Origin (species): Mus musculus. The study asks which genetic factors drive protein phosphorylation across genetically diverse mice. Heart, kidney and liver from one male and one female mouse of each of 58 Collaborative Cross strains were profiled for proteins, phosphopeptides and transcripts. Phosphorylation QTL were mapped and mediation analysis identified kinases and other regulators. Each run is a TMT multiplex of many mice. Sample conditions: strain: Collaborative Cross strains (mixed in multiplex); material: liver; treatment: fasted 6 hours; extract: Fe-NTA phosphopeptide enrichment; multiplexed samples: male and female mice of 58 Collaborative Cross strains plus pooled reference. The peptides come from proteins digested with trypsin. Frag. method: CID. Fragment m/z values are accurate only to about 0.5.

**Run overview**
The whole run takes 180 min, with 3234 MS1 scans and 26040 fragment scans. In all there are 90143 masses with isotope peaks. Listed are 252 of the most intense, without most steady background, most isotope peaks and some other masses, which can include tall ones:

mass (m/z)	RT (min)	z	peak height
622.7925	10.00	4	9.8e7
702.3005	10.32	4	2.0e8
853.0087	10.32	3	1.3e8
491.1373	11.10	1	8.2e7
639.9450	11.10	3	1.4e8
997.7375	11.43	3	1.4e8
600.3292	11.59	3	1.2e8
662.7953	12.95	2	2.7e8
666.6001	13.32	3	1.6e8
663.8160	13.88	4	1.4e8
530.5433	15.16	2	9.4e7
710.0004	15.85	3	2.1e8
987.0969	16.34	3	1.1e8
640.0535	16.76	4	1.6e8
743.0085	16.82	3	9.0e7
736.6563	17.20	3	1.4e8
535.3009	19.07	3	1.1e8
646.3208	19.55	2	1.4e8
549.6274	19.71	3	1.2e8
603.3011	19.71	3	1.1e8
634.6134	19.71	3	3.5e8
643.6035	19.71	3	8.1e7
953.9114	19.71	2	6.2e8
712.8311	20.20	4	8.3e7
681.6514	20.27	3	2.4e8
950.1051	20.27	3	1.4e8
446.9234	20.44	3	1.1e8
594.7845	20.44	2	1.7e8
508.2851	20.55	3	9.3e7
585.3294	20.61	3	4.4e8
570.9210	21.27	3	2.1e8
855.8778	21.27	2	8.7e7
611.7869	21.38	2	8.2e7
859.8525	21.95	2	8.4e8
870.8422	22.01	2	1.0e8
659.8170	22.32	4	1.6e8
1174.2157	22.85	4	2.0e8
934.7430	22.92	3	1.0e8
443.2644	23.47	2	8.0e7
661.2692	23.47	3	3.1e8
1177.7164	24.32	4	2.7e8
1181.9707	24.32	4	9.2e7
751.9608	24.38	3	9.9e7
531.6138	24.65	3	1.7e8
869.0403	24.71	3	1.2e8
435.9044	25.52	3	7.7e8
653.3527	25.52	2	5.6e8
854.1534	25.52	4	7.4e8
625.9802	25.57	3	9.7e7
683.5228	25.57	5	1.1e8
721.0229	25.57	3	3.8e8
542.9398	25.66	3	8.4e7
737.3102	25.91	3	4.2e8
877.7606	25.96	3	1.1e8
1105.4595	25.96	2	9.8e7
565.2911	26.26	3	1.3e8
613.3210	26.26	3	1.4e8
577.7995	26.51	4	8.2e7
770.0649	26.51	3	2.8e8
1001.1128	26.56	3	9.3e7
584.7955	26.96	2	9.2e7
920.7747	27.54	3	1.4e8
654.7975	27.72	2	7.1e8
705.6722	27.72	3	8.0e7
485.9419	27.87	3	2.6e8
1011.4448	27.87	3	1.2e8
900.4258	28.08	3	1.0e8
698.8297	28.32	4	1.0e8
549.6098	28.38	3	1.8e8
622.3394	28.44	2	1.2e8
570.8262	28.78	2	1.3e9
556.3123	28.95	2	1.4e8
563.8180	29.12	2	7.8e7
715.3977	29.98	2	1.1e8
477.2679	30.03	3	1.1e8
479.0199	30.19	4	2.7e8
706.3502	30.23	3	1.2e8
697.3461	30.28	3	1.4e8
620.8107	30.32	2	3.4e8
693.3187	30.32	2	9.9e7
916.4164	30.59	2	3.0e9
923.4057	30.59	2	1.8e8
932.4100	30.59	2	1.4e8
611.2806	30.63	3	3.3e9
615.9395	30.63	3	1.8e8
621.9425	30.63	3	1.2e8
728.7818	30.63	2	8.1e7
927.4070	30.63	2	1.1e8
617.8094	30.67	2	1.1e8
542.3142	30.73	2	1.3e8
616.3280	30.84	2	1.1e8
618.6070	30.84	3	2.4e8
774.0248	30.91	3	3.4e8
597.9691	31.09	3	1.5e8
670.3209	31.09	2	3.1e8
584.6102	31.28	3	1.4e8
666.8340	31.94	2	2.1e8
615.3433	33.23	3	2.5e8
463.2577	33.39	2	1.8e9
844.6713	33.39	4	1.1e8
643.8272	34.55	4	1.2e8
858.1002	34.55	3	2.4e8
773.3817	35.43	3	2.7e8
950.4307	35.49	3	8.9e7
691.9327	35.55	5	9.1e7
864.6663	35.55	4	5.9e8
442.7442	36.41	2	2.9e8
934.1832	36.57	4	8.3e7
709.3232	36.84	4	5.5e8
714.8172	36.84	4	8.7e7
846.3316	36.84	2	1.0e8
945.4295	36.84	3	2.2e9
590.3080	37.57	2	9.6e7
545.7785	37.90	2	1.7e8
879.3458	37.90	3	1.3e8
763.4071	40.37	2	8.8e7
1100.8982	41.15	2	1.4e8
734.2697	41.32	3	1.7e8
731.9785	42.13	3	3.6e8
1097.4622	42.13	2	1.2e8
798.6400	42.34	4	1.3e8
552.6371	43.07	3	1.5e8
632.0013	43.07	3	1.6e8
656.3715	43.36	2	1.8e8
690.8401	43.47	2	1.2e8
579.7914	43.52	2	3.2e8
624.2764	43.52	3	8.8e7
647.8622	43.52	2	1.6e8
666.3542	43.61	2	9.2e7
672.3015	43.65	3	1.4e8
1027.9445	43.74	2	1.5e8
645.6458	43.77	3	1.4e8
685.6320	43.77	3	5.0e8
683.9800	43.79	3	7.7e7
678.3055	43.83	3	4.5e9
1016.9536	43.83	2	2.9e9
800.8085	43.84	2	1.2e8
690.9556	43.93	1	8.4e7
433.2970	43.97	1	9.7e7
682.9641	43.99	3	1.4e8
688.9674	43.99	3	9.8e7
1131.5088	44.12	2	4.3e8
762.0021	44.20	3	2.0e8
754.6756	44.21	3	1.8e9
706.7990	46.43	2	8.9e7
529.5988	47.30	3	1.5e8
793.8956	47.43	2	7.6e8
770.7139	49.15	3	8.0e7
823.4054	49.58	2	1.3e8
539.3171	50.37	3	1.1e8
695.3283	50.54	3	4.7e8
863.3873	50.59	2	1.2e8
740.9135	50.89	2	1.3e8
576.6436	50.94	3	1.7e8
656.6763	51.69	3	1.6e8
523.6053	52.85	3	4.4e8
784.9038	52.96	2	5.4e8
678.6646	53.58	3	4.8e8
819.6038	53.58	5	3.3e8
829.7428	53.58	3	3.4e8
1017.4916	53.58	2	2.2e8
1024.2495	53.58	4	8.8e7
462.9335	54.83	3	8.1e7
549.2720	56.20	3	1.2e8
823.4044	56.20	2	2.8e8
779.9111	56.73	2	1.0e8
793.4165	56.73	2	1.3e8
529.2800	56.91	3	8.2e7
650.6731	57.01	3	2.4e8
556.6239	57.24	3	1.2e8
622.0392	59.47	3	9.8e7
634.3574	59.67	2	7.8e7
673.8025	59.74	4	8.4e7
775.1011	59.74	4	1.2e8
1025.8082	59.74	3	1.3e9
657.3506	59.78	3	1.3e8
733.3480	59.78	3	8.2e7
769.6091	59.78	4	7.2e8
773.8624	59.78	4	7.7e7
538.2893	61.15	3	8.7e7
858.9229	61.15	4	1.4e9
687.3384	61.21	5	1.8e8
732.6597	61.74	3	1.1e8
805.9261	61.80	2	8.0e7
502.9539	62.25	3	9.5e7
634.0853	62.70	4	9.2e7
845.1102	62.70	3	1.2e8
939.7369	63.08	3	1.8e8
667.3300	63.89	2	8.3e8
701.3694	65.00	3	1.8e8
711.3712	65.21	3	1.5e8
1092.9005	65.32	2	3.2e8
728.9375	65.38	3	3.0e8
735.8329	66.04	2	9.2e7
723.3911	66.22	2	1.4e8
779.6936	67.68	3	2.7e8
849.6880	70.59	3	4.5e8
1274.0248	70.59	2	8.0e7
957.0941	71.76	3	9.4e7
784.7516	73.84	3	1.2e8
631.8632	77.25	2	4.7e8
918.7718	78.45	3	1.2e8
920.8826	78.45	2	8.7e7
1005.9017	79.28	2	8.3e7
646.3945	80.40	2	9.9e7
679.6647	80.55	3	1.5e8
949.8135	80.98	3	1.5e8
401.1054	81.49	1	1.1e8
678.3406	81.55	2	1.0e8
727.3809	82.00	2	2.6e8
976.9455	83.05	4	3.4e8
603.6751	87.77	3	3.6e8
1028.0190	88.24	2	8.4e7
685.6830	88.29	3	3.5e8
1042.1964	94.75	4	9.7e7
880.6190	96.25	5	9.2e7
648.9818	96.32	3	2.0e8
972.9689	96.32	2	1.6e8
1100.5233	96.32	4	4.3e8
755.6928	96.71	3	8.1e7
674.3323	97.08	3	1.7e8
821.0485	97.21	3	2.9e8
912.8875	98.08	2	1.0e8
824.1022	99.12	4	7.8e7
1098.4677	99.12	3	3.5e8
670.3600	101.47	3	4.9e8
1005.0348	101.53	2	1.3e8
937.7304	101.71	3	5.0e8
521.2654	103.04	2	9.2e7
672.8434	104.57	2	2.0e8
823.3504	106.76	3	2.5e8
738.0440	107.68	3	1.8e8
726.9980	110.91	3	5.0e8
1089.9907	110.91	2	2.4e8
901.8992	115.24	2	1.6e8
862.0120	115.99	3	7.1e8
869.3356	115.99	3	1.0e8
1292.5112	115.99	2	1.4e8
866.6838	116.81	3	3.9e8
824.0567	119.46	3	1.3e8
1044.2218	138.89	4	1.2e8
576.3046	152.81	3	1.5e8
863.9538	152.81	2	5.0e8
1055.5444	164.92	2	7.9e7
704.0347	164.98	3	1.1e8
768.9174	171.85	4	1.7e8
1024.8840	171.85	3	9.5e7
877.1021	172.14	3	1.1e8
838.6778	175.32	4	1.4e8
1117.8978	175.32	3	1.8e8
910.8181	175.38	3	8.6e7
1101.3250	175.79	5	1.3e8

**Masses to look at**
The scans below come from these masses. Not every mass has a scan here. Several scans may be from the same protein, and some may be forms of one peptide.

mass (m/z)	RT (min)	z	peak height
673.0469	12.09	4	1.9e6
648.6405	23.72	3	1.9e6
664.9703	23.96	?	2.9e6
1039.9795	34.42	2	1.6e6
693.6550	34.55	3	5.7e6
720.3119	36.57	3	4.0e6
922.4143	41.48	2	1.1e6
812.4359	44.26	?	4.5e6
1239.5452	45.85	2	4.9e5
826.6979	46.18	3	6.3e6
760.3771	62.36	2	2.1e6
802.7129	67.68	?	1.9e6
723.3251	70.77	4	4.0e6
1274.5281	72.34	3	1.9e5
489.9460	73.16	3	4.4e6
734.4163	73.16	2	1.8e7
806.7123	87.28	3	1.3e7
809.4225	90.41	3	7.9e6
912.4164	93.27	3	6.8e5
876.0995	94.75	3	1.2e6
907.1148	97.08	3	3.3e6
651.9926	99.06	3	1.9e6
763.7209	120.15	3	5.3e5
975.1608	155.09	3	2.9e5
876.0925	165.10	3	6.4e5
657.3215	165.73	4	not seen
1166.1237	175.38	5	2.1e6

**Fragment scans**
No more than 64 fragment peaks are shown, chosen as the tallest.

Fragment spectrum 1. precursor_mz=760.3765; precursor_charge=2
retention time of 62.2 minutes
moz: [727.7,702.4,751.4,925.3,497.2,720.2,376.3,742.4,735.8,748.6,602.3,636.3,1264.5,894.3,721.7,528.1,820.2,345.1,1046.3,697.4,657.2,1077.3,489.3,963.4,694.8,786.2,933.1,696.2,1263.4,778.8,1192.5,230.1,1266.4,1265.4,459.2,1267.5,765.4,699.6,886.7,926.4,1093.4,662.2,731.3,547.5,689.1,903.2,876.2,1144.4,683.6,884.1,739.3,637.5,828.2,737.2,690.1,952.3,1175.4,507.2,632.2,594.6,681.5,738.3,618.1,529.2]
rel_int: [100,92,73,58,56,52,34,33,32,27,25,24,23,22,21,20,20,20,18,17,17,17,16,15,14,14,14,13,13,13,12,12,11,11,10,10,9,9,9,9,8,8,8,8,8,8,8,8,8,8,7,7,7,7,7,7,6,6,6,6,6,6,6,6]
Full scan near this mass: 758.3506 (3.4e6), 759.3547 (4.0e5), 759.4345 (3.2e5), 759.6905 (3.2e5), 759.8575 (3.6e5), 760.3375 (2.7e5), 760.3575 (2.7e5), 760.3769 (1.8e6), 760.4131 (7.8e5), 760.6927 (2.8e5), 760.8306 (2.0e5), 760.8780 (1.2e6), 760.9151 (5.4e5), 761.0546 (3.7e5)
Best hit: (tmt)-DNS(ph)EEFLK(tmt)
ID confidence: 99%
Source protein: Ataxin-2 (Atxn2, O70305)
Fragment assignments: b1 = 345.1, y1 = 376.3, b2 = 459.2, y2 = 489.3, b3-H3PO4 = 528.1, b3-H3PO4 iso1 = 529.2, y3 = 636.3, b4-H3PO4 = 657.2, b4-H2O = 737.2, precursor-H2O++ = 751.4, y4 = 765.4, b5-H3PO4 = 786.2, b5 = 884.1, y5 = 894.3, b7-H3PO4 = 1046.3, b7 = 1144.4, y7 = 1175.4

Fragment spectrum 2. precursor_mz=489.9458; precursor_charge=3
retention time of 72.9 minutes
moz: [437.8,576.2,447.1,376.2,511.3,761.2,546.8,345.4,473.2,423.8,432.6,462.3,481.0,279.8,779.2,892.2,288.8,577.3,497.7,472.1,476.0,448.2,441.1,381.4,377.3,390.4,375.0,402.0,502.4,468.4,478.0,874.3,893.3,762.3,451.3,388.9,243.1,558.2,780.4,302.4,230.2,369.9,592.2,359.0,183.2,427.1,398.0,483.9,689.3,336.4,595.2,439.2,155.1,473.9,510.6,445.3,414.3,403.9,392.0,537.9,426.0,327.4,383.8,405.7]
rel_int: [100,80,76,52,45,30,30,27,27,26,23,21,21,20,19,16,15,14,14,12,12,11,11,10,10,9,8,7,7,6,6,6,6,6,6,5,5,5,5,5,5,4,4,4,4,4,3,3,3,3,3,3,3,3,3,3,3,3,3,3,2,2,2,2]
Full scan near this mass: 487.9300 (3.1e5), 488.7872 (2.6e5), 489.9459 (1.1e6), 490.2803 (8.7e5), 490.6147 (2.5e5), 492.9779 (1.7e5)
Best hit: (tmt)-ALT(ph)PSIEAK(tmt)
ID confidence: 99%
Source protein: Ataxin-2 (Atxn2, O70305)
Fragment assignments: y3++ = 288.8, y4++ = 345.4, y1 = 376.2, y1 iso1 = 377.3, b5++ = 390.4, b2 = 414.3, y2 = 447.1, y2 iso1 = 448.2, b7-H3PO4++ = 462.3, b8-H3PO4++ = 497.7, b7++ = 511.3, b8++ = 546.8, y3-H2O = 558.2, y3 = 576.2, y3 iso1 = 577.3, b3 = 595.2, y4 = 689.3, b5-H2O = 761.2, b5-H2O iso1 = 762.3, b5 = 779.2, b5 iso1 = 780.4, b6 = 892.2, b6 iso1 = 893.3

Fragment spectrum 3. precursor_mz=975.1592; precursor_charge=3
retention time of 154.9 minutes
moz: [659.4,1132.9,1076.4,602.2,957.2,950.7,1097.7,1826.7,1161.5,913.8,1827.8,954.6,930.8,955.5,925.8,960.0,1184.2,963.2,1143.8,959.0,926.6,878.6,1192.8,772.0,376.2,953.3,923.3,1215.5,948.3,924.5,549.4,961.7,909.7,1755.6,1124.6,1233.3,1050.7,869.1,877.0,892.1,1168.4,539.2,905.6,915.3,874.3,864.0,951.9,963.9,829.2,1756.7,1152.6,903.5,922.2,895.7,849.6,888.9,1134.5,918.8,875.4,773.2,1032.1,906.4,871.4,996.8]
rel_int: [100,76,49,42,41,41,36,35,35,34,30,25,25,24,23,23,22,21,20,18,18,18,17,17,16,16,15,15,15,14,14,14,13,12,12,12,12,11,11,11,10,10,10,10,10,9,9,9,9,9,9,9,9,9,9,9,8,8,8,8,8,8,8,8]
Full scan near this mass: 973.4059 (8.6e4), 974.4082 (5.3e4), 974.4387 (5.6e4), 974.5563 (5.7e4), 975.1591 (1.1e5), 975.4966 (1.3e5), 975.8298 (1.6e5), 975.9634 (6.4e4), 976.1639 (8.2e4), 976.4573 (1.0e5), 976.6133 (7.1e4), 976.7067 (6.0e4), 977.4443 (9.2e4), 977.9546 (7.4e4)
Best hit: (tmt)-SLTTPC(cam)YT(ph)PYYVAPEVLGPEK(tmt)
ID confidence: 35%
Runners-up: (tmt)-SLTT(ph)PC(cam)YTPYYVAPEVLGPEK(tmt) (prob. 20%); (tmt)-SLTTPC(cam)YTPY(ph)YVAPEVLGPEK(tmt) (prob. 15%); (tmt)-SLTTPC(cam)Y(ph)TPYYVAPEVLGPEK(tmt) (prob. 10%)
Localization is not certain.
Source protein: non-specific serine/threonine protein kinase (Mapkapk2, A0A4P3APB9), if the peptide is right
Fragment assignments (first sequence): y1 = 376.2, y8++ = 549.4, y3 = 602.2, y4 = 659.4, b11++ or b12-H3PO4++ = 829.2, b12++ = 878.6, b13++ = 913.8, b16++ = 1076.4, y8 = 1097.7, b17++ = 1132.9, b18-H2O++ = 1152.6, b18++ = 1161.5, y9 = 1168.4, b8-H2O = 1215.5, b8 = 1233.3, b12 = 1755.6, b12 iso1 = 1756.7, b13 = 1826.7, b13 iso1 = 1827.8

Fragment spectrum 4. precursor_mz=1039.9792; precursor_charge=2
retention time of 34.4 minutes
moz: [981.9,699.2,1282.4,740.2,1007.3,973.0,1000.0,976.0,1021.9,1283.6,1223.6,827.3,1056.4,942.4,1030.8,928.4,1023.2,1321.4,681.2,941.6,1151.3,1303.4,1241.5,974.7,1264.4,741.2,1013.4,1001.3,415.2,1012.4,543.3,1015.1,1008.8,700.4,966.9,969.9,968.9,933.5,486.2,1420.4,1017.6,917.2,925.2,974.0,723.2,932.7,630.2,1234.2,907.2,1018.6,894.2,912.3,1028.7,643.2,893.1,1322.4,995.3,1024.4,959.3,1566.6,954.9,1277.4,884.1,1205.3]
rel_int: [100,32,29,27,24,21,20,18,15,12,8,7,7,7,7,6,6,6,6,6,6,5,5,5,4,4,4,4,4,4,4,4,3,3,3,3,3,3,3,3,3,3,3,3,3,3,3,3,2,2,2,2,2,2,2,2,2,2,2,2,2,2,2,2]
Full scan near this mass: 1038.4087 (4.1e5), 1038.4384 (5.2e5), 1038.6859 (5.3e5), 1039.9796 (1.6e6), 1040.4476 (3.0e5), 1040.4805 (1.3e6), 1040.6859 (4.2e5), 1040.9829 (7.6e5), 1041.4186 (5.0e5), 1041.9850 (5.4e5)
Best hit: (tmt)-GGAAGSS(ph)PEQTSPPGGAWR
ID confidence: 95%
Source protein: non-specific serine/threonine protein kinase (Mapkapk2, A0A4P3APB9)
Fragment assignments: b3 = 415.2, b4 = 486.2, b5 = 543.3, b6 = 630.2, y6 = 643.2, b7-H3PO4 = 699.2, b7-H3PO4 iso1 = 700.4, y7-NH3 = 723.2, y7 = 740.2, y7 iso1 = 741.2, y8 = 827.3, b8 = 894.2, b9-H3PO4 = 925.2, y9 = 928.4, a9 = 995.3, b9 = 1023.2, y10 = 1056.4, b10 = 1151.3, b12-H3PO4 = 1241.5, y12-H2O = 1264.4, y12 = 1282.4, y12 iso1 = 1283.6, b12-H2O = 1321.4, y16-H3PO4 = 1566.6

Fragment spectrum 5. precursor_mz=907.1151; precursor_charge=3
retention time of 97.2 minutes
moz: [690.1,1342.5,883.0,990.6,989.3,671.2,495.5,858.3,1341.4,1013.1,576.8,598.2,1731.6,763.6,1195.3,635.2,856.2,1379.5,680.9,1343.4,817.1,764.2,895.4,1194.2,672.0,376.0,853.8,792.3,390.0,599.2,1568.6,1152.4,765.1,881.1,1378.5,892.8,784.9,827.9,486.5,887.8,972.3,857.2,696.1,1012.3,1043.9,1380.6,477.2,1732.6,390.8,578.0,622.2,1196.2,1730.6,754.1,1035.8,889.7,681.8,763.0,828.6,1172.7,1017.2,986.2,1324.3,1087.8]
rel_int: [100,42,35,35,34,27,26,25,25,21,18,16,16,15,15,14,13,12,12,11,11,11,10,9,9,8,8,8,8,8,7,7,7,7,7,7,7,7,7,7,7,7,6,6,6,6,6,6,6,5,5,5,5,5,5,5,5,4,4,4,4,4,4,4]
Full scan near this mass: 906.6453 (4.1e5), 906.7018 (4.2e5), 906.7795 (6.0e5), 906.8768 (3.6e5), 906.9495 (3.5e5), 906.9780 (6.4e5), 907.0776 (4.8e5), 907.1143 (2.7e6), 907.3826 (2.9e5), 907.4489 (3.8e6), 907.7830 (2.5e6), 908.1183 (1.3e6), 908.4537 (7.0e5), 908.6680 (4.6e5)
Best hit: (tmt)-TVS(ph)VPSEGQFPEYPQEGTTK(tmt)
ID confidence: 50%
Runners-up: (tmt)-TVSVPS(ph)EGQFPEYPQEGTTK(tmt) (prob. 35%); (tmt)-T(ph)VSVPSEGQFPEYPQEGTTK(tmt) (prob. 15%)
Localization is not certain.
Source protein: RAS protein activator like 2 (Rasal2, E9PW37)
Fragment assignments (first sequence): y1 = 376.0, y2 = 477.2, y8++ = 576.8, b4-H3PO4 = 598.2, b4-H3PO4 iso1 = 599.2, b10-H3PO4++ = 622.2, y4 = 635.2, b10++ or b11-H3PO4++ = 671.2, y10-H2O++ = 680.9, y10++ = 690.1, b4 = 696.1, y11++ = 763.6, y5 = 764.2, b13-H3PO4++ = 817.1, y13++ = 856.2, y7-NH3 = 972.3, y7 = 989.3, y16++ = 1012.3, y8 = 1152.4, y19++ = 1195.3, b10 = 1341.4, y10 = 1378.5, b13 = 1730.6

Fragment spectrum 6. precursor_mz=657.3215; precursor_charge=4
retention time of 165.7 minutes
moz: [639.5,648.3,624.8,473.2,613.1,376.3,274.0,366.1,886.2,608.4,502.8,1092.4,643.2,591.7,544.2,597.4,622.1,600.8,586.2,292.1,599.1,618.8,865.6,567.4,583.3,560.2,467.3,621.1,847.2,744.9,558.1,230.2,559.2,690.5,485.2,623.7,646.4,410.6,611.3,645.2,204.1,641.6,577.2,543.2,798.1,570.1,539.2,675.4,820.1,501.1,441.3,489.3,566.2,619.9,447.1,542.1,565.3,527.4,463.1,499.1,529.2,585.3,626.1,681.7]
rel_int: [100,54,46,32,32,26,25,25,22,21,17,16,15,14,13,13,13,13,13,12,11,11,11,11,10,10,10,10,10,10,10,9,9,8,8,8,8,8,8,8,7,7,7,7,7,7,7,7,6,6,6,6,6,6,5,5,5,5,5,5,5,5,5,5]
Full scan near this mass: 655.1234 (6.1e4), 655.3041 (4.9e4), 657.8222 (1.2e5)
Best hit: (tmt)-AAFDDAIAELDTLSEES(ph)YK(tmt)
ID confidence: 35%
Runners-up: (tmt)-AAFDDAIAELDTLS(ph)EESYK(tmt) (prob. 35%); (tmt)-AAFDDAIAELDT(ph)LSEESYK(tmt) (prob. 15%)
Localization is not certain.
Source protein: 14-3-3 protein epsilon (Ywhae, P62259)
Fragment assignments (first sequence): y1 = 376.3, y2 = 539.2, b9++ = 567.4, y3-H3PO4 = 608.4, b10++ = 623.7, y12++ = 847.2

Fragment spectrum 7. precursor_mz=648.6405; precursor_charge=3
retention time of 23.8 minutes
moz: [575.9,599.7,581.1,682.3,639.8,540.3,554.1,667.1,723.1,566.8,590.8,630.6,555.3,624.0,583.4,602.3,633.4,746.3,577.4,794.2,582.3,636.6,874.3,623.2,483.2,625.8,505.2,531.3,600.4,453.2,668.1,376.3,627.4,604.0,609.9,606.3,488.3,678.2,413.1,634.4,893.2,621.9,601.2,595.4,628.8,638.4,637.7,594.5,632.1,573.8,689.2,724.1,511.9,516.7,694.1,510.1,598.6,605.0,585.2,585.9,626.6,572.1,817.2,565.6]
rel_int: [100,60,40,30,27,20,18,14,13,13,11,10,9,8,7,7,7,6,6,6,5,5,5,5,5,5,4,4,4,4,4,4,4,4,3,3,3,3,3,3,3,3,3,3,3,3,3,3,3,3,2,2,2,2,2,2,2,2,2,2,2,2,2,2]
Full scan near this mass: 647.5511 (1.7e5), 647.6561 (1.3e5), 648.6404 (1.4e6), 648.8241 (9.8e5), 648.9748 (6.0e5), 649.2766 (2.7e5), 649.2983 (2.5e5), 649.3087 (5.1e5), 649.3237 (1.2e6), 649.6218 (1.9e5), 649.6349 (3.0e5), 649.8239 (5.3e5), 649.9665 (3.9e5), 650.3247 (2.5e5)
Best hit: (tmt)-GPGPEPEEGAAAAPAS(ph)AR
ID confidence: 90%
Source protein: non-specific serine/threonine protein kinase (Mapkapk2, A0A4P3APB9)
Fragment assignments: y5-H3PO4 = 483.2, b9++ = 540.3, y6-H3PO4 = 554.1, y6-H3PO4 iso1 = 555.3, b10-H2O++ = 566.8, b10++ = 575.9, y5 = 581.1, y5 iso1 = 582.3, y12++ = 590.8, y13-NH3++ or y13-H2O++ = 630.6, y13++ = 639.8, b5 = 667.1, b5 iso1 = 668.1, b13++ = 682.3, y7 = 723.1, y7 iso1 = 724.1, y8 = 794.2, b7 = 893.2

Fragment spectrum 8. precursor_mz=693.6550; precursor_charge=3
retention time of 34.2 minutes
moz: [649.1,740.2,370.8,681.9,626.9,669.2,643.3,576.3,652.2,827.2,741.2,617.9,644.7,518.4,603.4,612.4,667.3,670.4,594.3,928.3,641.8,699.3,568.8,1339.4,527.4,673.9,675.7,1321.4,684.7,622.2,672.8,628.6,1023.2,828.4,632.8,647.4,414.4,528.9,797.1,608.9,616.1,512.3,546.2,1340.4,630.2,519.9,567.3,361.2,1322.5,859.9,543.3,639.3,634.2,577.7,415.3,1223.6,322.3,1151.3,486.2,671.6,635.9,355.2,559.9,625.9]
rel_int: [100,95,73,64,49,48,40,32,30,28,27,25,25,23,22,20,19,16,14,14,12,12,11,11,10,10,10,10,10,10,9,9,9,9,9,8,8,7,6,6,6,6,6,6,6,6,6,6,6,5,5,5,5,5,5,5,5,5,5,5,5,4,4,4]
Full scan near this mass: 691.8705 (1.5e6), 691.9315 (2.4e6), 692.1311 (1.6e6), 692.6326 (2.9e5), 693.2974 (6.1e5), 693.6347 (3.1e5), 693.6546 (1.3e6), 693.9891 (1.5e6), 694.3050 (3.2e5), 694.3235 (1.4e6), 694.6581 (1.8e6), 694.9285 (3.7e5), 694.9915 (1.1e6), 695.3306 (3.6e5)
Same neutral mass as scan 4, at another charge and at about the same time. The peaks in common include that scan's b5, b6, b9, b10, y6, y7, y8 and y9.
Best hit: (tmt)-GGAAGSS(ph)PEQTSPPGGAWR
ID confidence: 90%
Runners-up: (tmt)-GGAAGS(ph)SPEQTSPPGGAWR (prob. 5%)
Localization is not certain.
Source protein: non-specific serine/threonine protein kinase (Mapkapk2, A0A4P3APB9)
Fragment assignments (first sequence): y2 = 361.2, y7++ = 370.8, b4 = 486.2, b9++ = 512.3, b10-H3PO4++ = 527.4, y10++ = 528.9, b5 = 543.3, y5 = 546.2, b10++ = 576.3, b11-H3PO4++ = 577.7, b11-H2O++ = 617.9, b11++ = 626.9, b6 = 630.2, y12-H2O++ = 632.8, y12++ = 641.8, y6 = 643.3, b7-H3PO4 = 699.3, y7 = 740.2, y7 iso1 = 741.2, y8 = 827.2, y8 iso1 = 828.4, y9 = 928.3, b9 = 1023.2, b10 = 1151.3, b12-H2O = 1321.4, b12-H2O iso1 = 1322.5, b12 = 1339.4, b12 iso1 = 1340.4

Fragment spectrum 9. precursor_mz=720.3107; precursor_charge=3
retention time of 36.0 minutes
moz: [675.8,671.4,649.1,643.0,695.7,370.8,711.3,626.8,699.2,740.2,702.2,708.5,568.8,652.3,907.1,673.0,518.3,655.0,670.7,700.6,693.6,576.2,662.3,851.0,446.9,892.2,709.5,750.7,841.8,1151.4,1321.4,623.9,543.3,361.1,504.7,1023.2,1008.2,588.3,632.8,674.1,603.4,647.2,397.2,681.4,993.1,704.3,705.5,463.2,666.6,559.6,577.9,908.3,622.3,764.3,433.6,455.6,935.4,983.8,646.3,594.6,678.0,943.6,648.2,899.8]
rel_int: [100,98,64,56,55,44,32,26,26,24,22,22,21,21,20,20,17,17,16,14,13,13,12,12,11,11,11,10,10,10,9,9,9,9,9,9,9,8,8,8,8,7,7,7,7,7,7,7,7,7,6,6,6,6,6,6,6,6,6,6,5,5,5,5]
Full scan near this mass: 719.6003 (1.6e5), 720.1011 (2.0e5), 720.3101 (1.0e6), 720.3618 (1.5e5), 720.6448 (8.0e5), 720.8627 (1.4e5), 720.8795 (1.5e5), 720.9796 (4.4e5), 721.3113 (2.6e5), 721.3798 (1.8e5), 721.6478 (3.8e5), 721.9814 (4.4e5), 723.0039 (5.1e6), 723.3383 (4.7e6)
Compared with scan 4, this peptide measures about 79.97 Da heavier. The peaks in common include scan 4's b5, b9, b10, y6 and y7. Shifted by that mass: that scan's y8 to 907.1, y9 to 1008.2.
Best hit: (tmt)-GGAAGSS(ph)PEQTS(ph)PPGGAWR
ID confidence: 75%
Runners-up: (tmt)-GGAAGS(ph)SPEQTS(ph)PPGGAWR (prob. 25%)
Localization is not certain.
Source protein: non-specific serine/threonine protein kinase (Mapkapk2, A0A4P3APB9)
Fragment assignments (first sequence): y2 = 361.1, y7++ = 370.8, y9-H3PO4++ = 455.6, b9-H3PO4++ = 463.2, y9++ = 504.7, b5 = 543.3, y10-H2O++ = 559.6, y10++ = 568.8, b10++ = 576.2, b11++ = 626.8, y12-H3PO4++ or y11++ = 632.8, y6 = 643.0, b7-H3PO4 = 699.2, y7 = 740.2, b17-H3PO4++ = 851.0, y8 = 907.1, b18-H3PO4++ = 943.6, b18-H2O++ = 983.8, y9 = 1008.2, b9 = 1023.2, b10 = 1151.4, b12-H3PO4 = 1321.4

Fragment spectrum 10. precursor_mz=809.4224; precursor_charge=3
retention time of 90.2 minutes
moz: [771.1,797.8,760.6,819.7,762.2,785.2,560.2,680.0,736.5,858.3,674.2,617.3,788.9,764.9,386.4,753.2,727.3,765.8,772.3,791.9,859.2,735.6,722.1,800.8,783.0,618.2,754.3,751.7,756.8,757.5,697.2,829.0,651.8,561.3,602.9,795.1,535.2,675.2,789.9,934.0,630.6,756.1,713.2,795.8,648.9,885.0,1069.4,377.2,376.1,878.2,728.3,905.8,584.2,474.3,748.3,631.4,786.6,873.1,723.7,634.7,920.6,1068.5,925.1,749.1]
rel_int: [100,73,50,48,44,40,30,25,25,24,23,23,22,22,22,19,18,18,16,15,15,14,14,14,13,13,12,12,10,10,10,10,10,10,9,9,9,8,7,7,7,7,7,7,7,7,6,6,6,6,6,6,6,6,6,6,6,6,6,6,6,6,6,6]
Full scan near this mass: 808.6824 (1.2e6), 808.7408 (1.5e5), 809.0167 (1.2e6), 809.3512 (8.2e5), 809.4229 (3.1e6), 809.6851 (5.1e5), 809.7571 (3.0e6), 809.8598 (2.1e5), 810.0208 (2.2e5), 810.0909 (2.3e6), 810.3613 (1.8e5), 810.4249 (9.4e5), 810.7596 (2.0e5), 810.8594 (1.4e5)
Best hit: (tmt)-RESLTS(ph)FGNGPLSPGGPSK(tmt)
ID confidence: 40%
Runners-up: (tmt)-RES(ph)LTSFGNGPLSPGGPSK(tmt) (prob. 35%); (tmt)-RESLT(ph)SFGNGPLSPGGPSK(tmt) (prob. 15%)
Localization is not certain.
Source protein: Inositol 1,4,5-trisphosphate-gated calcium channel ITPR1 (Itpr1, P11881)
Fragment assignments (first sequence): y1 = 376.1, y6++ or b1 = 386.4, y9++ = 535.2, y3 = 560.2, y3 iso1 = 561.3, b3-H2O = 584.2, y4 = 617.3, y4 iso1 = 618.2, b10-H3PO4++ = 630.6, y12++ = 648.9, y5 = 674.2, y5 iso1 = 675.2, b10++ = 680.0, b4-H2O = 697.2, y13++ = 722.1, y14-H3PO4++ = 756.8, y6 = 771.1, b12++ = 785.2, b13-H2O++ or b13-NH3++ = 819.7, y7 = 858.3, y7 iso1 = 859.2, b16-H3PO4++ = 885.0, y9 = 1068.5

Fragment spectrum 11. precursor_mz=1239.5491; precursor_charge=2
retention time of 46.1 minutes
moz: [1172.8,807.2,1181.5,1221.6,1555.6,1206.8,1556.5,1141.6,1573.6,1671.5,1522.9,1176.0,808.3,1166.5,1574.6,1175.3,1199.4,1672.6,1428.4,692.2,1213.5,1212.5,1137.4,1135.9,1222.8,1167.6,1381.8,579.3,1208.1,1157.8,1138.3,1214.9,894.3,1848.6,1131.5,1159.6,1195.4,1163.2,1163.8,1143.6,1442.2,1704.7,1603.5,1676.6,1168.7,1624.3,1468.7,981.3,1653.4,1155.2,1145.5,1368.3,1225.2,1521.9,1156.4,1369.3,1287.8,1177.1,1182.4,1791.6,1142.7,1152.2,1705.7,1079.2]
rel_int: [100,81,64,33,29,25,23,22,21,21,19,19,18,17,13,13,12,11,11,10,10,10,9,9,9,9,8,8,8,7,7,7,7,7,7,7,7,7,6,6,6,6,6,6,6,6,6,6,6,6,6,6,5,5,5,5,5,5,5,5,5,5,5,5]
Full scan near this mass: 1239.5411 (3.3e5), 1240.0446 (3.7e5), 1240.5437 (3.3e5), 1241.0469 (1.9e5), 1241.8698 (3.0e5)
Best hit: (tmt)-DSFIDSSSSSSNC(cam)TSGSS(ph)K(tmt)
ID confidence: 45%
Runners-up: (tmt)-DSFIDSSSSSSNC(cam)TSGS(ph)SK(tmt) (prob. 35%); (tmt)-DSFIDSSSSSSNC(cam)TS(ph)GSSK(tmt) (prob. 10%)
Localization is not certain.
Source protein: Ataxin-2 (Atxn2, O70305)
Fragment assignments (first sequence): b3 = 579.3, b4 = 692.2, b5 = 807.2, b5 iso1 = 808.3, b6 = 894.3, b7 = 981.3, y8-H2O = 1131.5, b9-H2O = 1137.4, b9 = 1155.2, y14-H3PO4 = 1573.6, y14-H3PO4 iso1 = 1574.6, b13 = 1603.5, y14 = 1671.5, y14 iso1 = 1672.6, a14 = 1676.6, b14 = 1704.7, b14 iso1 = 1705.7, b15 = 1791.6, b16 = 1848.6

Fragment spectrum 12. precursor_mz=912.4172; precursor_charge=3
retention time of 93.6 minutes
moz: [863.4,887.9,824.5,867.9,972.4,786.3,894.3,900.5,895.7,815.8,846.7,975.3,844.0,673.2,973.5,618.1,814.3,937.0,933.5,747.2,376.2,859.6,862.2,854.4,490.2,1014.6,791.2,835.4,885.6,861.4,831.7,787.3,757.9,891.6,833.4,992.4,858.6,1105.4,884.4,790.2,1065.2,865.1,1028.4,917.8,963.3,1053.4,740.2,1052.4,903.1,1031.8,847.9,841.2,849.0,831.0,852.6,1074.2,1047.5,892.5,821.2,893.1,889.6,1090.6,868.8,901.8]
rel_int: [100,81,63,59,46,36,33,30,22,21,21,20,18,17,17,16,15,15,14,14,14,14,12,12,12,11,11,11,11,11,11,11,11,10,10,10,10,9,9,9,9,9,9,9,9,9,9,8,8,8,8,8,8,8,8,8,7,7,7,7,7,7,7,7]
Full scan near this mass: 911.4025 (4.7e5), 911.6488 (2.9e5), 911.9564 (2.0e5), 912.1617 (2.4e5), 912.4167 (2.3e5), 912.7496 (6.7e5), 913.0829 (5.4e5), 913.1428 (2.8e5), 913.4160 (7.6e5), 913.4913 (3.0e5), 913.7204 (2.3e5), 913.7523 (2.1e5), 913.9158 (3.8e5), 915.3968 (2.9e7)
Best hit: (tmt)-DNLTLWTS(ph)DM(ox)QGDGEEQNK(tmt)
ID confidence: 85%
Runners-up: (tmt)-DNLTLWT(ph)SDM(ox)QGDGEEQNK(tmt) (prob. 10%)
Localization is not certain.
Source protein: 14-3-3 protein epsilon (Ywhae, P62259)
Fragment assignments (first sequence): y1 = 376.2, y2 = 490.2, y3 = 618.1, b4 = 673.2, y4 = 747.2, b5 = 786.3, b5 iso1 = 787.3, b11++ = 815.8, y12++ = 831.7, y13-H3PO4++ = 833.4, b12-H2O++ = 835.4, y6 = 933.5, b6 = 972.4, b6 iso1 = 973.5, y14++ = 975.3, y15++ = 1031.8, y8 = 1105.4

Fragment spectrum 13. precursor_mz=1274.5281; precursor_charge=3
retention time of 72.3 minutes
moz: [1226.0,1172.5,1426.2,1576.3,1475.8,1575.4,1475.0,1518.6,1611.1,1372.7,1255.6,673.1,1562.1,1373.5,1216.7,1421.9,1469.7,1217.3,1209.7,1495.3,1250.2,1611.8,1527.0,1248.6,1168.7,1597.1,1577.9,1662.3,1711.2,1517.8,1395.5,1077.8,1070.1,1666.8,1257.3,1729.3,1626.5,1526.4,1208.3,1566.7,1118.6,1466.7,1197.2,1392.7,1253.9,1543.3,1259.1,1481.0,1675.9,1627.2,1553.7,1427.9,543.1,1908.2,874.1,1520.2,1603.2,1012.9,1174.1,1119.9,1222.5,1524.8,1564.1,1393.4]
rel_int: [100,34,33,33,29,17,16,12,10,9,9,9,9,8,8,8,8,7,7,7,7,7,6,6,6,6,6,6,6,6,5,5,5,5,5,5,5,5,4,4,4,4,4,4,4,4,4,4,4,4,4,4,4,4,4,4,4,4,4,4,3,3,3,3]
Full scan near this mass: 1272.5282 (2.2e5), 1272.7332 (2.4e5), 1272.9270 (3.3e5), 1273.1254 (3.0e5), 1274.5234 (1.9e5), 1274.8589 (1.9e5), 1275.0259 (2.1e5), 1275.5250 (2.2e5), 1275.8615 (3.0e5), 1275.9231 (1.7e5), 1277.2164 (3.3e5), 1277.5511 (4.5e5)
Best hit: (ac)-MEVAEANSPT(ph)EEEEEEEEEGEETISEPRPHTR
ID confidence: 40%
Runners-up: (ac)-MEVAEANSPTEEEEEEEEEGEETIS(ph)EPRPHTR (prob. 15%); (ac)-MEVAEANS(ph)PTEEEEEEEEEGEETISEPRPHTR (prob. 15%); (ac)-MEVAEANSPTEEEEEEEEEGEETISEPRPHT(ph)R (prob. 10%)
Localization is not certain.
Source protein: BRISC and BRCA1-A complex member 1 (Babam1, Q3UI43)
Fragment assignments (first sequence): b6 = 673.1, y17++ = 1012.9, b31+++ = 1216.7, b12-NH3 = 1393.4, b24++ = 1421.9, y23++ = 1426.2, y24++ = 1475.0, b26-H3PO4++ = 1481.0, y25++ = 1518.6, y26-H3PO4++ = 1526.4, y27-H3PO4++ = 1562.1, y26++ = 1575.4, y27++ = 1611.1, y28-H3PO4++ = 1626.5

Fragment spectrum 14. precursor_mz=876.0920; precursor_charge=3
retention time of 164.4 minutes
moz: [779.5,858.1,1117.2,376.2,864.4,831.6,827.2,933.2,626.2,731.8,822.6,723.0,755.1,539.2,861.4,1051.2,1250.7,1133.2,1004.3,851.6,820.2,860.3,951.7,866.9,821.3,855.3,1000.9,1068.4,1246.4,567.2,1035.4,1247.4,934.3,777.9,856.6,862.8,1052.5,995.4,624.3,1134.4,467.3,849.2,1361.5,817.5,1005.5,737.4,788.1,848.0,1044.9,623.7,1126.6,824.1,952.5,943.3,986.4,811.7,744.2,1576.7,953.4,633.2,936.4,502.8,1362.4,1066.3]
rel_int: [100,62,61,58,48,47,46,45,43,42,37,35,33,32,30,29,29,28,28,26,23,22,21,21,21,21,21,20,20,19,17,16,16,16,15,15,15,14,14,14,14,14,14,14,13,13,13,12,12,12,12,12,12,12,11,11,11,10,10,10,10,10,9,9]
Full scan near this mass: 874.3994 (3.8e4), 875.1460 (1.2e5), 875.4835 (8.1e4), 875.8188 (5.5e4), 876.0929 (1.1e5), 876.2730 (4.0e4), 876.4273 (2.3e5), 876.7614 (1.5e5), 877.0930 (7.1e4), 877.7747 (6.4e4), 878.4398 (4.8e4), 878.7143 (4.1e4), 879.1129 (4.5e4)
Best hit: (tmt)-AAFDDAIAELDTLS(ph)EESYK(tmt)
ID confidence: 95%
Source protein: 14-3-3 protein epsilon (Ywhae, P62259)
Fragment assignments: y1 = 376.2, y2 = 539.2, b9++ = 567.2, b10++ = 623.7, y3 = 626.2, y8++ = 633.2, b12++ = 731.8, y4 = 755.1, b13-H2O++ = 779.5, b13++ = 788.1, y11++ = 811.7, b6 = 820.2, b14-H3PO4++ = 822.6, b14-H2O++ = 862.8, b7 = 933.2, b7 iso1 = 934.3, b15++ = 936.4, b16-H3PO4++ = 951.7, b8-H2O = 986.4, b17-H3PO4++ = 995.4, b16++ = 1000.9, b8 = 1004.3, b8 iso1 = 1005.5, b17-H2O++ = 1035.4, y6 = 1051.2, y7-H3PO4 = 1066.3, b9 = 1133.2, b9 iso1 = 1134.4, b10 = 1246.4, b10 iso1 = 1247.4, b11 = 1361.5, b11 iso1 = 1362.4

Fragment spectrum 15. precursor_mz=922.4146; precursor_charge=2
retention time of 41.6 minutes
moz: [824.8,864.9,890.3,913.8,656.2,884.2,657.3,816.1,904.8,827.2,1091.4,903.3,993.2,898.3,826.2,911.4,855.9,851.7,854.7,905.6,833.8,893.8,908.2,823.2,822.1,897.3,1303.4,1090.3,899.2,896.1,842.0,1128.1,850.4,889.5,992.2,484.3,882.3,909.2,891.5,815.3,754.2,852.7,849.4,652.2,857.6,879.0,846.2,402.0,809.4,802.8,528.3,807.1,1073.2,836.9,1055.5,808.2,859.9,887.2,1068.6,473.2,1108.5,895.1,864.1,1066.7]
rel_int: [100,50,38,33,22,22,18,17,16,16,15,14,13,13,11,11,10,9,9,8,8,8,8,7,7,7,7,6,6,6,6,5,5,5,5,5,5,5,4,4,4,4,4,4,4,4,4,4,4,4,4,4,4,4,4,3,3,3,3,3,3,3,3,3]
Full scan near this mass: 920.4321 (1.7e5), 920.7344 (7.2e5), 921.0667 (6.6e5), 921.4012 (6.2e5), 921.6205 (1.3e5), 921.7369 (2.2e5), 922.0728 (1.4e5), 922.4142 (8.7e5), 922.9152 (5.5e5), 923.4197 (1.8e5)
Best hit: (tmt)-GDNAS(ph)PSPSGT(ph)PLVR
ID confidence: 40%
Runners-up: (tmt)-GDNAS(ph)PS(ph)PSGTPLVR (prob. 40%); (tmt)-GDNAS(ph)PSPS(ph)GTPLVR (prob. 10%)
Localization is not certain.
Source protein: Superkiller complex protein 2 (Skic2, Q6NZR5)
Fragment assignments (first sequence): y4 = 484.3, b5-H3PO4 or y12-H2O++ = 656.2, b5 = 754.2, y7 = 809.4, precursor-H2O++ = 913.8, y9 = 993.2

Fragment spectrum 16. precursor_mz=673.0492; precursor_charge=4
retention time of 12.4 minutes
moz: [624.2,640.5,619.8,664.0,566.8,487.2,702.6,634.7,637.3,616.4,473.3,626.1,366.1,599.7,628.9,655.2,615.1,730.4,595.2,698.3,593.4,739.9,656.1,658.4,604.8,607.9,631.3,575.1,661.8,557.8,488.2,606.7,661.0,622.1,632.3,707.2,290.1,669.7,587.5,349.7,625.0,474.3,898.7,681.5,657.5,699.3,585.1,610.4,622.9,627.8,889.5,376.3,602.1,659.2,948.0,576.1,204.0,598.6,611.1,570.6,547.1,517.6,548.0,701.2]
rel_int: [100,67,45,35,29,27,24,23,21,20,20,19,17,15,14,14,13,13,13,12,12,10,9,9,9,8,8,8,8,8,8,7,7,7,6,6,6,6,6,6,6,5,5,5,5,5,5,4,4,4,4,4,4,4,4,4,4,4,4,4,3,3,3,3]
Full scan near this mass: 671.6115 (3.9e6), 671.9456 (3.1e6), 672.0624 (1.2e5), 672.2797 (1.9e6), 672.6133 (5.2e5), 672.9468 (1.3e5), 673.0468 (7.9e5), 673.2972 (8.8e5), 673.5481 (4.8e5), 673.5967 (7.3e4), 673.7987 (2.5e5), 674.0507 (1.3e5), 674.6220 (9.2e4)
Best hit: unknown

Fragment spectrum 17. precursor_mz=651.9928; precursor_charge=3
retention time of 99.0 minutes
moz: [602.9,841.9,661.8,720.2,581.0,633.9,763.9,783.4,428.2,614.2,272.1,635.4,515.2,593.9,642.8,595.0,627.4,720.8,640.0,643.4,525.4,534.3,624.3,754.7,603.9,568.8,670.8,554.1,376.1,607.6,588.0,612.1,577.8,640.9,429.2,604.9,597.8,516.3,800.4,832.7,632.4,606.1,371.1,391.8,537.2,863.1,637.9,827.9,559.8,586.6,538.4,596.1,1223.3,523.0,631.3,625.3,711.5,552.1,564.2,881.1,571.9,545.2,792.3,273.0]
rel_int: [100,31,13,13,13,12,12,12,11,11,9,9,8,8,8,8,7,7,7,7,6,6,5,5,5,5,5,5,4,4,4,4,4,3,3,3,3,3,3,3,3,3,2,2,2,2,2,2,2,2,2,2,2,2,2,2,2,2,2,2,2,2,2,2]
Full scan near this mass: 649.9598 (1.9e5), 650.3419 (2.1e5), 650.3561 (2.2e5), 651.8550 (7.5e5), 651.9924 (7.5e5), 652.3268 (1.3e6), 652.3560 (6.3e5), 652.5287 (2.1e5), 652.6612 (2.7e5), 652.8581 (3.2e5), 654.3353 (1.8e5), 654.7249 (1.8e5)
Best hit: (tmt)-TS(ph)PAGGTWSSVVSGVPR
ID confidence: 70%
Runners-up: (tmt)-TSPAGGT(ph)WSSVVSGVPR (prob. 20%); (tmt)-T(ph)SPAGGTWSSVVSGVPR (prob. 5%)
Localization is not certain.
Source protein: Ataxin-2 (Atxn2, O70305)
Fragment assignments (first sequence): y2 = 272.1, y3 = 371.1, y4 = 428.2, y4 iso1 = 429.2, y5 = 515.2, y5 iso1 = 516.3, b8++ = 534.3, y10++ = 537.2, b9++ = 577.8, y6 = 614.2, b5-H3PO4 = 625.3, b11-H2O++ = 661.8, b13++ = 763.9, b7-H3PO4 or b14-H2O++ = 783.4, y8 = 800.4, b15++ = 841.9

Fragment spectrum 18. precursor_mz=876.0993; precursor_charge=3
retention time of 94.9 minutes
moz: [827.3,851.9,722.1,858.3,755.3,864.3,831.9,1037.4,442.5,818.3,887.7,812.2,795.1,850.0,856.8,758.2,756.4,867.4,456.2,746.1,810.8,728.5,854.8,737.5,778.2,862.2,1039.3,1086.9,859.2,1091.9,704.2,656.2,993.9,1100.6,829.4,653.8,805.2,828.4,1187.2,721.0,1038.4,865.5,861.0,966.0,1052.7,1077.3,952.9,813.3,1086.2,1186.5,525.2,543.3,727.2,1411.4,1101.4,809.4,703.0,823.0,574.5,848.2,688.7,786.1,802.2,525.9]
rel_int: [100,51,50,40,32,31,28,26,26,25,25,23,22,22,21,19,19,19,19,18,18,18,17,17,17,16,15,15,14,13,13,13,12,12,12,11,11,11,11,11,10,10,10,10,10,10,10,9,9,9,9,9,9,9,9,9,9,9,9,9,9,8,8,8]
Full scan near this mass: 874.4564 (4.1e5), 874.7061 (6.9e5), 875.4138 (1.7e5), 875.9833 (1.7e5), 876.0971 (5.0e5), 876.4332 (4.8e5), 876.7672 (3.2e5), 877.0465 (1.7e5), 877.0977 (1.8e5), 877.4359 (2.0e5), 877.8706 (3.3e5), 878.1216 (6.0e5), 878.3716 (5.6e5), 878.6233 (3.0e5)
Best hit: (tmt)-VVNGGVPWPSPC(cam)PS(ph)PSSRPPSR
ID confidence: 85%
Runners-up: (tmt)-VVNGGVPWPSPC(cam)PSPSS(ph)RPPSR (prob. 5%); (tmt)-VVNGGVPWPSPC(cam)PSPS(ph)SRPPSR (prob. 5%)
Localization is not certain.
Source protein: a variant or close relative of Ataxin-2 (Atxn2, O70305)
Fragment assignments (first sequence): y8++ = 442.5, y4 = 456.2, y10++ = 574.5, b5 = 656.2, y12++ = 703.0, b6-H2O or y13-H2O++ = 737.5, y14-H3PO4++ or y13++ = 746.1, b6 = 755.3, b6 iso1 = 756.4, y14++ = 795.1, y15++ or y16-H3PO4++ = 887.7, b18-H3PO4++ = 1037.4, b18++ = 1086.2

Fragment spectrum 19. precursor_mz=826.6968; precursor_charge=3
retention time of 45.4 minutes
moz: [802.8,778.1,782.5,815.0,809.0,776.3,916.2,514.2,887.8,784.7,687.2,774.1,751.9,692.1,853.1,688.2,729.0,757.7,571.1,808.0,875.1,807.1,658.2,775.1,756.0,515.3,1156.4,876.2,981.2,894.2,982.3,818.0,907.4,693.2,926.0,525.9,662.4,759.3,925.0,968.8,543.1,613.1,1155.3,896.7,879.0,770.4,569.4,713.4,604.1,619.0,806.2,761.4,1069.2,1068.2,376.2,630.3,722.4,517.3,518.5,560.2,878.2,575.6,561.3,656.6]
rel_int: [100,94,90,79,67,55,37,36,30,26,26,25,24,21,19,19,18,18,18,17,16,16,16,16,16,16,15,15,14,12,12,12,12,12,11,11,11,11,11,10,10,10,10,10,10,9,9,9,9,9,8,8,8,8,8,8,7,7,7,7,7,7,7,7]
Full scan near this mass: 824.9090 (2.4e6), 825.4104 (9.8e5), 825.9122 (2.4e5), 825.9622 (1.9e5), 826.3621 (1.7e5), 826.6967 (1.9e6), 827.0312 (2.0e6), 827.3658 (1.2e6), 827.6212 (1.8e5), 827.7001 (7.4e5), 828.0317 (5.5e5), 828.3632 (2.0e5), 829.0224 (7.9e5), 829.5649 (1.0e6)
Best hit: (tmt)-DSFIDSSSSSSNC(cam)TSGSS(ph)K(tmt)
ID confidence: 85%
Runners-up: (tmt)-DSFIDSSSSSSNC(cam)TSGS(ph)SK(tmt) (prob. 15%)
Localization is not certain.
Source protein: Ataxin-2 (Atxn2, O70305)
Fragment assignments (first sequence): y1 = 376.2, y2 = 543.1, y3 = 630.3, y4 = 687.2, b4 = 692.1, b4 iso1 = 693.2, b12++ = 722.4, y5 = 774.1, y5 iso1 = 775.1, b13++ = 802.8, b5 = 807.1, y6 = 875.1, b6 or y15++ = 894.2, b15++ = 896.7, b7 = 981.2, b8 = 1068.2, b9 = 1155.3

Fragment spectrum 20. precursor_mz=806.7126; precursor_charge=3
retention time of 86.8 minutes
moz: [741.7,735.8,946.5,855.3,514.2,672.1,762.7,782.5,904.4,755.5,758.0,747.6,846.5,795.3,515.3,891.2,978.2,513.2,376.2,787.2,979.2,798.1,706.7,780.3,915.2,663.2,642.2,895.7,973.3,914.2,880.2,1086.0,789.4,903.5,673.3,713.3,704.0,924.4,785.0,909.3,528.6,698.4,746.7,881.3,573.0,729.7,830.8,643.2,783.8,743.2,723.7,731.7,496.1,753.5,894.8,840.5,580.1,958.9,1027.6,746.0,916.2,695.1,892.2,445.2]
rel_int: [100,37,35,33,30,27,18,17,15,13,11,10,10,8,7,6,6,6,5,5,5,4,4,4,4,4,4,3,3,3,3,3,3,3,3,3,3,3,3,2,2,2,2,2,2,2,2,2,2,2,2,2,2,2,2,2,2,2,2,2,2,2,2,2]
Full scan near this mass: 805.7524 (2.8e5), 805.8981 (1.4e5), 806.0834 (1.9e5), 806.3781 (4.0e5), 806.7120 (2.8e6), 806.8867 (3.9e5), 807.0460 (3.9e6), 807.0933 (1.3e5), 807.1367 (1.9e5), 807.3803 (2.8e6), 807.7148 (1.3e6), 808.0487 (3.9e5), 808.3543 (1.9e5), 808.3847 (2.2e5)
Best hit: (tmt)-TNSPS(ph)IS(ph)PSMLSNAEHK(tmt)
ID confidence: 55%
Runners-up: (tmt)-TNS(ph)PSIS(ph)PSMLSNAEHK(tmt) (prob. 35%)
Localization is not certain.
Source protein: Ataxin-2 (Atxn2, O70305)
Fragment assignments (first sequence): y1 = 376.2, y2 = 513.2, b3-H2O or y7++ = 514.2, y10++ = 672.1, b5-H3PO4 = 698.4, b11-H3PO4++ = 704.0, y4 = 713.3, b12-H3PO4++ = 747.6, y11++ = 755.5, y13-H3PO4++ = 846.5, b15-H3PO4++ = 904.4, b6 = 909.3

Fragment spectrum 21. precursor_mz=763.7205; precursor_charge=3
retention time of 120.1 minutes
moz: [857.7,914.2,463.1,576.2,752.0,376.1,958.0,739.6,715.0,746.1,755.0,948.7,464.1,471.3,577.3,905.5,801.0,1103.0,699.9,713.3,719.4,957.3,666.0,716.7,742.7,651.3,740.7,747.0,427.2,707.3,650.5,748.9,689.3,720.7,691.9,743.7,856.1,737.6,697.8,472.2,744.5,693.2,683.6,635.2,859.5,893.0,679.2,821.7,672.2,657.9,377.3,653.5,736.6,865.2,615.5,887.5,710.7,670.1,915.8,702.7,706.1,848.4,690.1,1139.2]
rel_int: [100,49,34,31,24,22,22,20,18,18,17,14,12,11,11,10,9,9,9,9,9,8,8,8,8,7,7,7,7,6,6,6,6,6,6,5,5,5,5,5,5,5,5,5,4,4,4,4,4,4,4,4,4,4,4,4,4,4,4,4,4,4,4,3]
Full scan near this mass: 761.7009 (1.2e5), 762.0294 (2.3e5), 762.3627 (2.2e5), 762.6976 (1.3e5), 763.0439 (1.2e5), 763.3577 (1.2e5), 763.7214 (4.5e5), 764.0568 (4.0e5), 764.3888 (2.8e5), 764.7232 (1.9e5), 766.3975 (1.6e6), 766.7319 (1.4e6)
Best hit: (tmt)-LQPS(ph)STSESMDQLLSK(tmt)
ID confidence: 25%
Runners-up: (tmt)-LQPSSTSES(ph)MDQLLSK(tmt) (prob. 20%); (tmt)-LQPSSTS(ph)ESMDQLLSK(tmt) (prob. 20%); (tmt)-LQPSS(ph)TSESMDQLLSK(tmt) (prob. 15%)
Localization is not certain.
Source protein: Ataxin-2 (Atxn2, O70305), if the peptide is right
Fragment assignments (first sequence): y1 = 376.1, y2 = 463.1, y2 iso1 = 464.1, b2 = 471.3, b2 iso1 = 472.2, y3 = 576.2, y3 iso1 = 577.3, b10++ = 679.2, y4 = 689.3, b12-H3PO4++ = 752.0, b12++ = 801.0, b13++ = 857.7, b14++ = 914.2, b15++ = 957.3

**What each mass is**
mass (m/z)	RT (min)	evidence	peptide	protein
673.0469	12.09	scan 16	no label	-
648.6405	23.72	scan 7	(tmt)-GPGPEPEEGAAAAPAS(ph)AR	Mapkapk2
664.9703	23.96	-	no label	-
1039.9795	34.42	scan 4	(tmt)-GGAAGSS(ph)PEQTSPPGGAWR	Mapkapk2
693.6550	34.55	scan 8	(tmt)-GGAAGSS(ph)PEQTSPPGGAWR (site uncertain)	Mapkapk2
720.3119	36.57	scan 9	(tmt)-GGAAGSS(ph)PEQTS(ph)PPGGAWR (site uncertain)	Mapkapk2
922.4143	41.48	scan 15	(tmt)-GDNAS(ph)PSPSGT(ph)PLVR (site uncertain)	Skic2
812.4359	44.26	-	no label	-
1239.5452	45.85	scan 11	(tmt)-DSFIDSSSSSSNC(cam)TSGSS(ph)K(tmt) (site uncertain)	Atxn2
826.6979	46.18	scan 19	(tmt)-DSFIDSSSSSSNC(cam)TSGSS(ph)K(tmt) (site uncertain)	Atxn2
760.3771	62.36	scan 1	(tmt)-DNS(ph)EEFLK(tmt)	Atxn2
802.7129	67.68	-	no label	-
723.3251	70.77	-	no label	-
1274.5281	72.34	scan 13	(ac)-MEVAEANSPT(ph)EEEEEEEEEGEETISEPRPHTR (site uncertain)	Babam1
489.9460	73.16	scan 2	(tmt)-ALT(ph)PSIEAK(tmt)	Atxn2
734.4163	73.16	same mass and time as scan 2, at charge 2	(tmt)-ALT(ph)PSIEAK(tmt)	Atxn2
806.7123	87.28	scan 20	(tmt)-TNSPS(ph)IS(ph)PSMLSNAEHK(tmt) (site uncertain)	Atxn2
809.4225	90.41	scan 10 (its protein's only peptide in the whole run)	(tmt)-RESLTS(ph)FGNGPLSPGGPSK(tmt) (site uncertain)	Itpr1 (rests on one peptide)
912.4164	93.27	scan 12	(tmt)-DNLTLWTS(ph)DM(ox)QGDGEEQNK(tmt) (site uncertain)	Ywhae
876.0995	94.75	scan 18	(tmt)-VVNGGVPWPSPC(cam)PS(ph)PSSRPPSR (site uncertain)	a variant or close relative of Atxn2
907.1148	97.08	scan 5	(tmt)-TVS(ph)VPSEGQFPEYPQEGTTK(tmt) (site uncertain)	Rasal2
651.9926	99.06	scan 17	(tmt)-TS(ph)PAGGTWSSVVSGVPR (site uncertain)	Atxn2
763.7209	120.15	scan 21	(tmt)-LQPS(ph)STSESMDQLLSK(tmt) (only a guess)	Atxn2, if the peptide is right
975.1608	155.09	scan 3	(tmt)-SLTTPC(cam)YT(ph)PYYVAPEVLGPEK(tmt) (only a guess)	Mapkapk2, if the peptide is right
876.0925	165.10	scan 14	(tmt)-AAFDDAIAELDTLS(ph)EESYK(tmt)	Ywhae
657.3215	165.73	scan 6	(tmt)-AAFDDAIAELDTLSEES(ph)YK(tmt) (site uncertain)	Ywhae
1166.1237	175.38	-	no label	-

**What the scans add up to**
- Scans 1, 2, 11, 17, 18, 19 and 20: 6 peptides of Ataxin-2 (Atxn2, O70305) or of its close relatives. Scan 21 may belong here too.
- Scans 4, 7, 8 and 9: 2 peptides of non-specific serine/threonine protein kinase (Mapkapk2, A0A4P3APB9). These scans cover residues 6-42 of its 433 residues. Scan 3 may belong here too.
- Scans 6, 12 and 14: 2 peptides of 14-3-3 protein epsilon (Ywhae, P62259). These scans cover residues 197-215 and 226-244 of its 255 residues.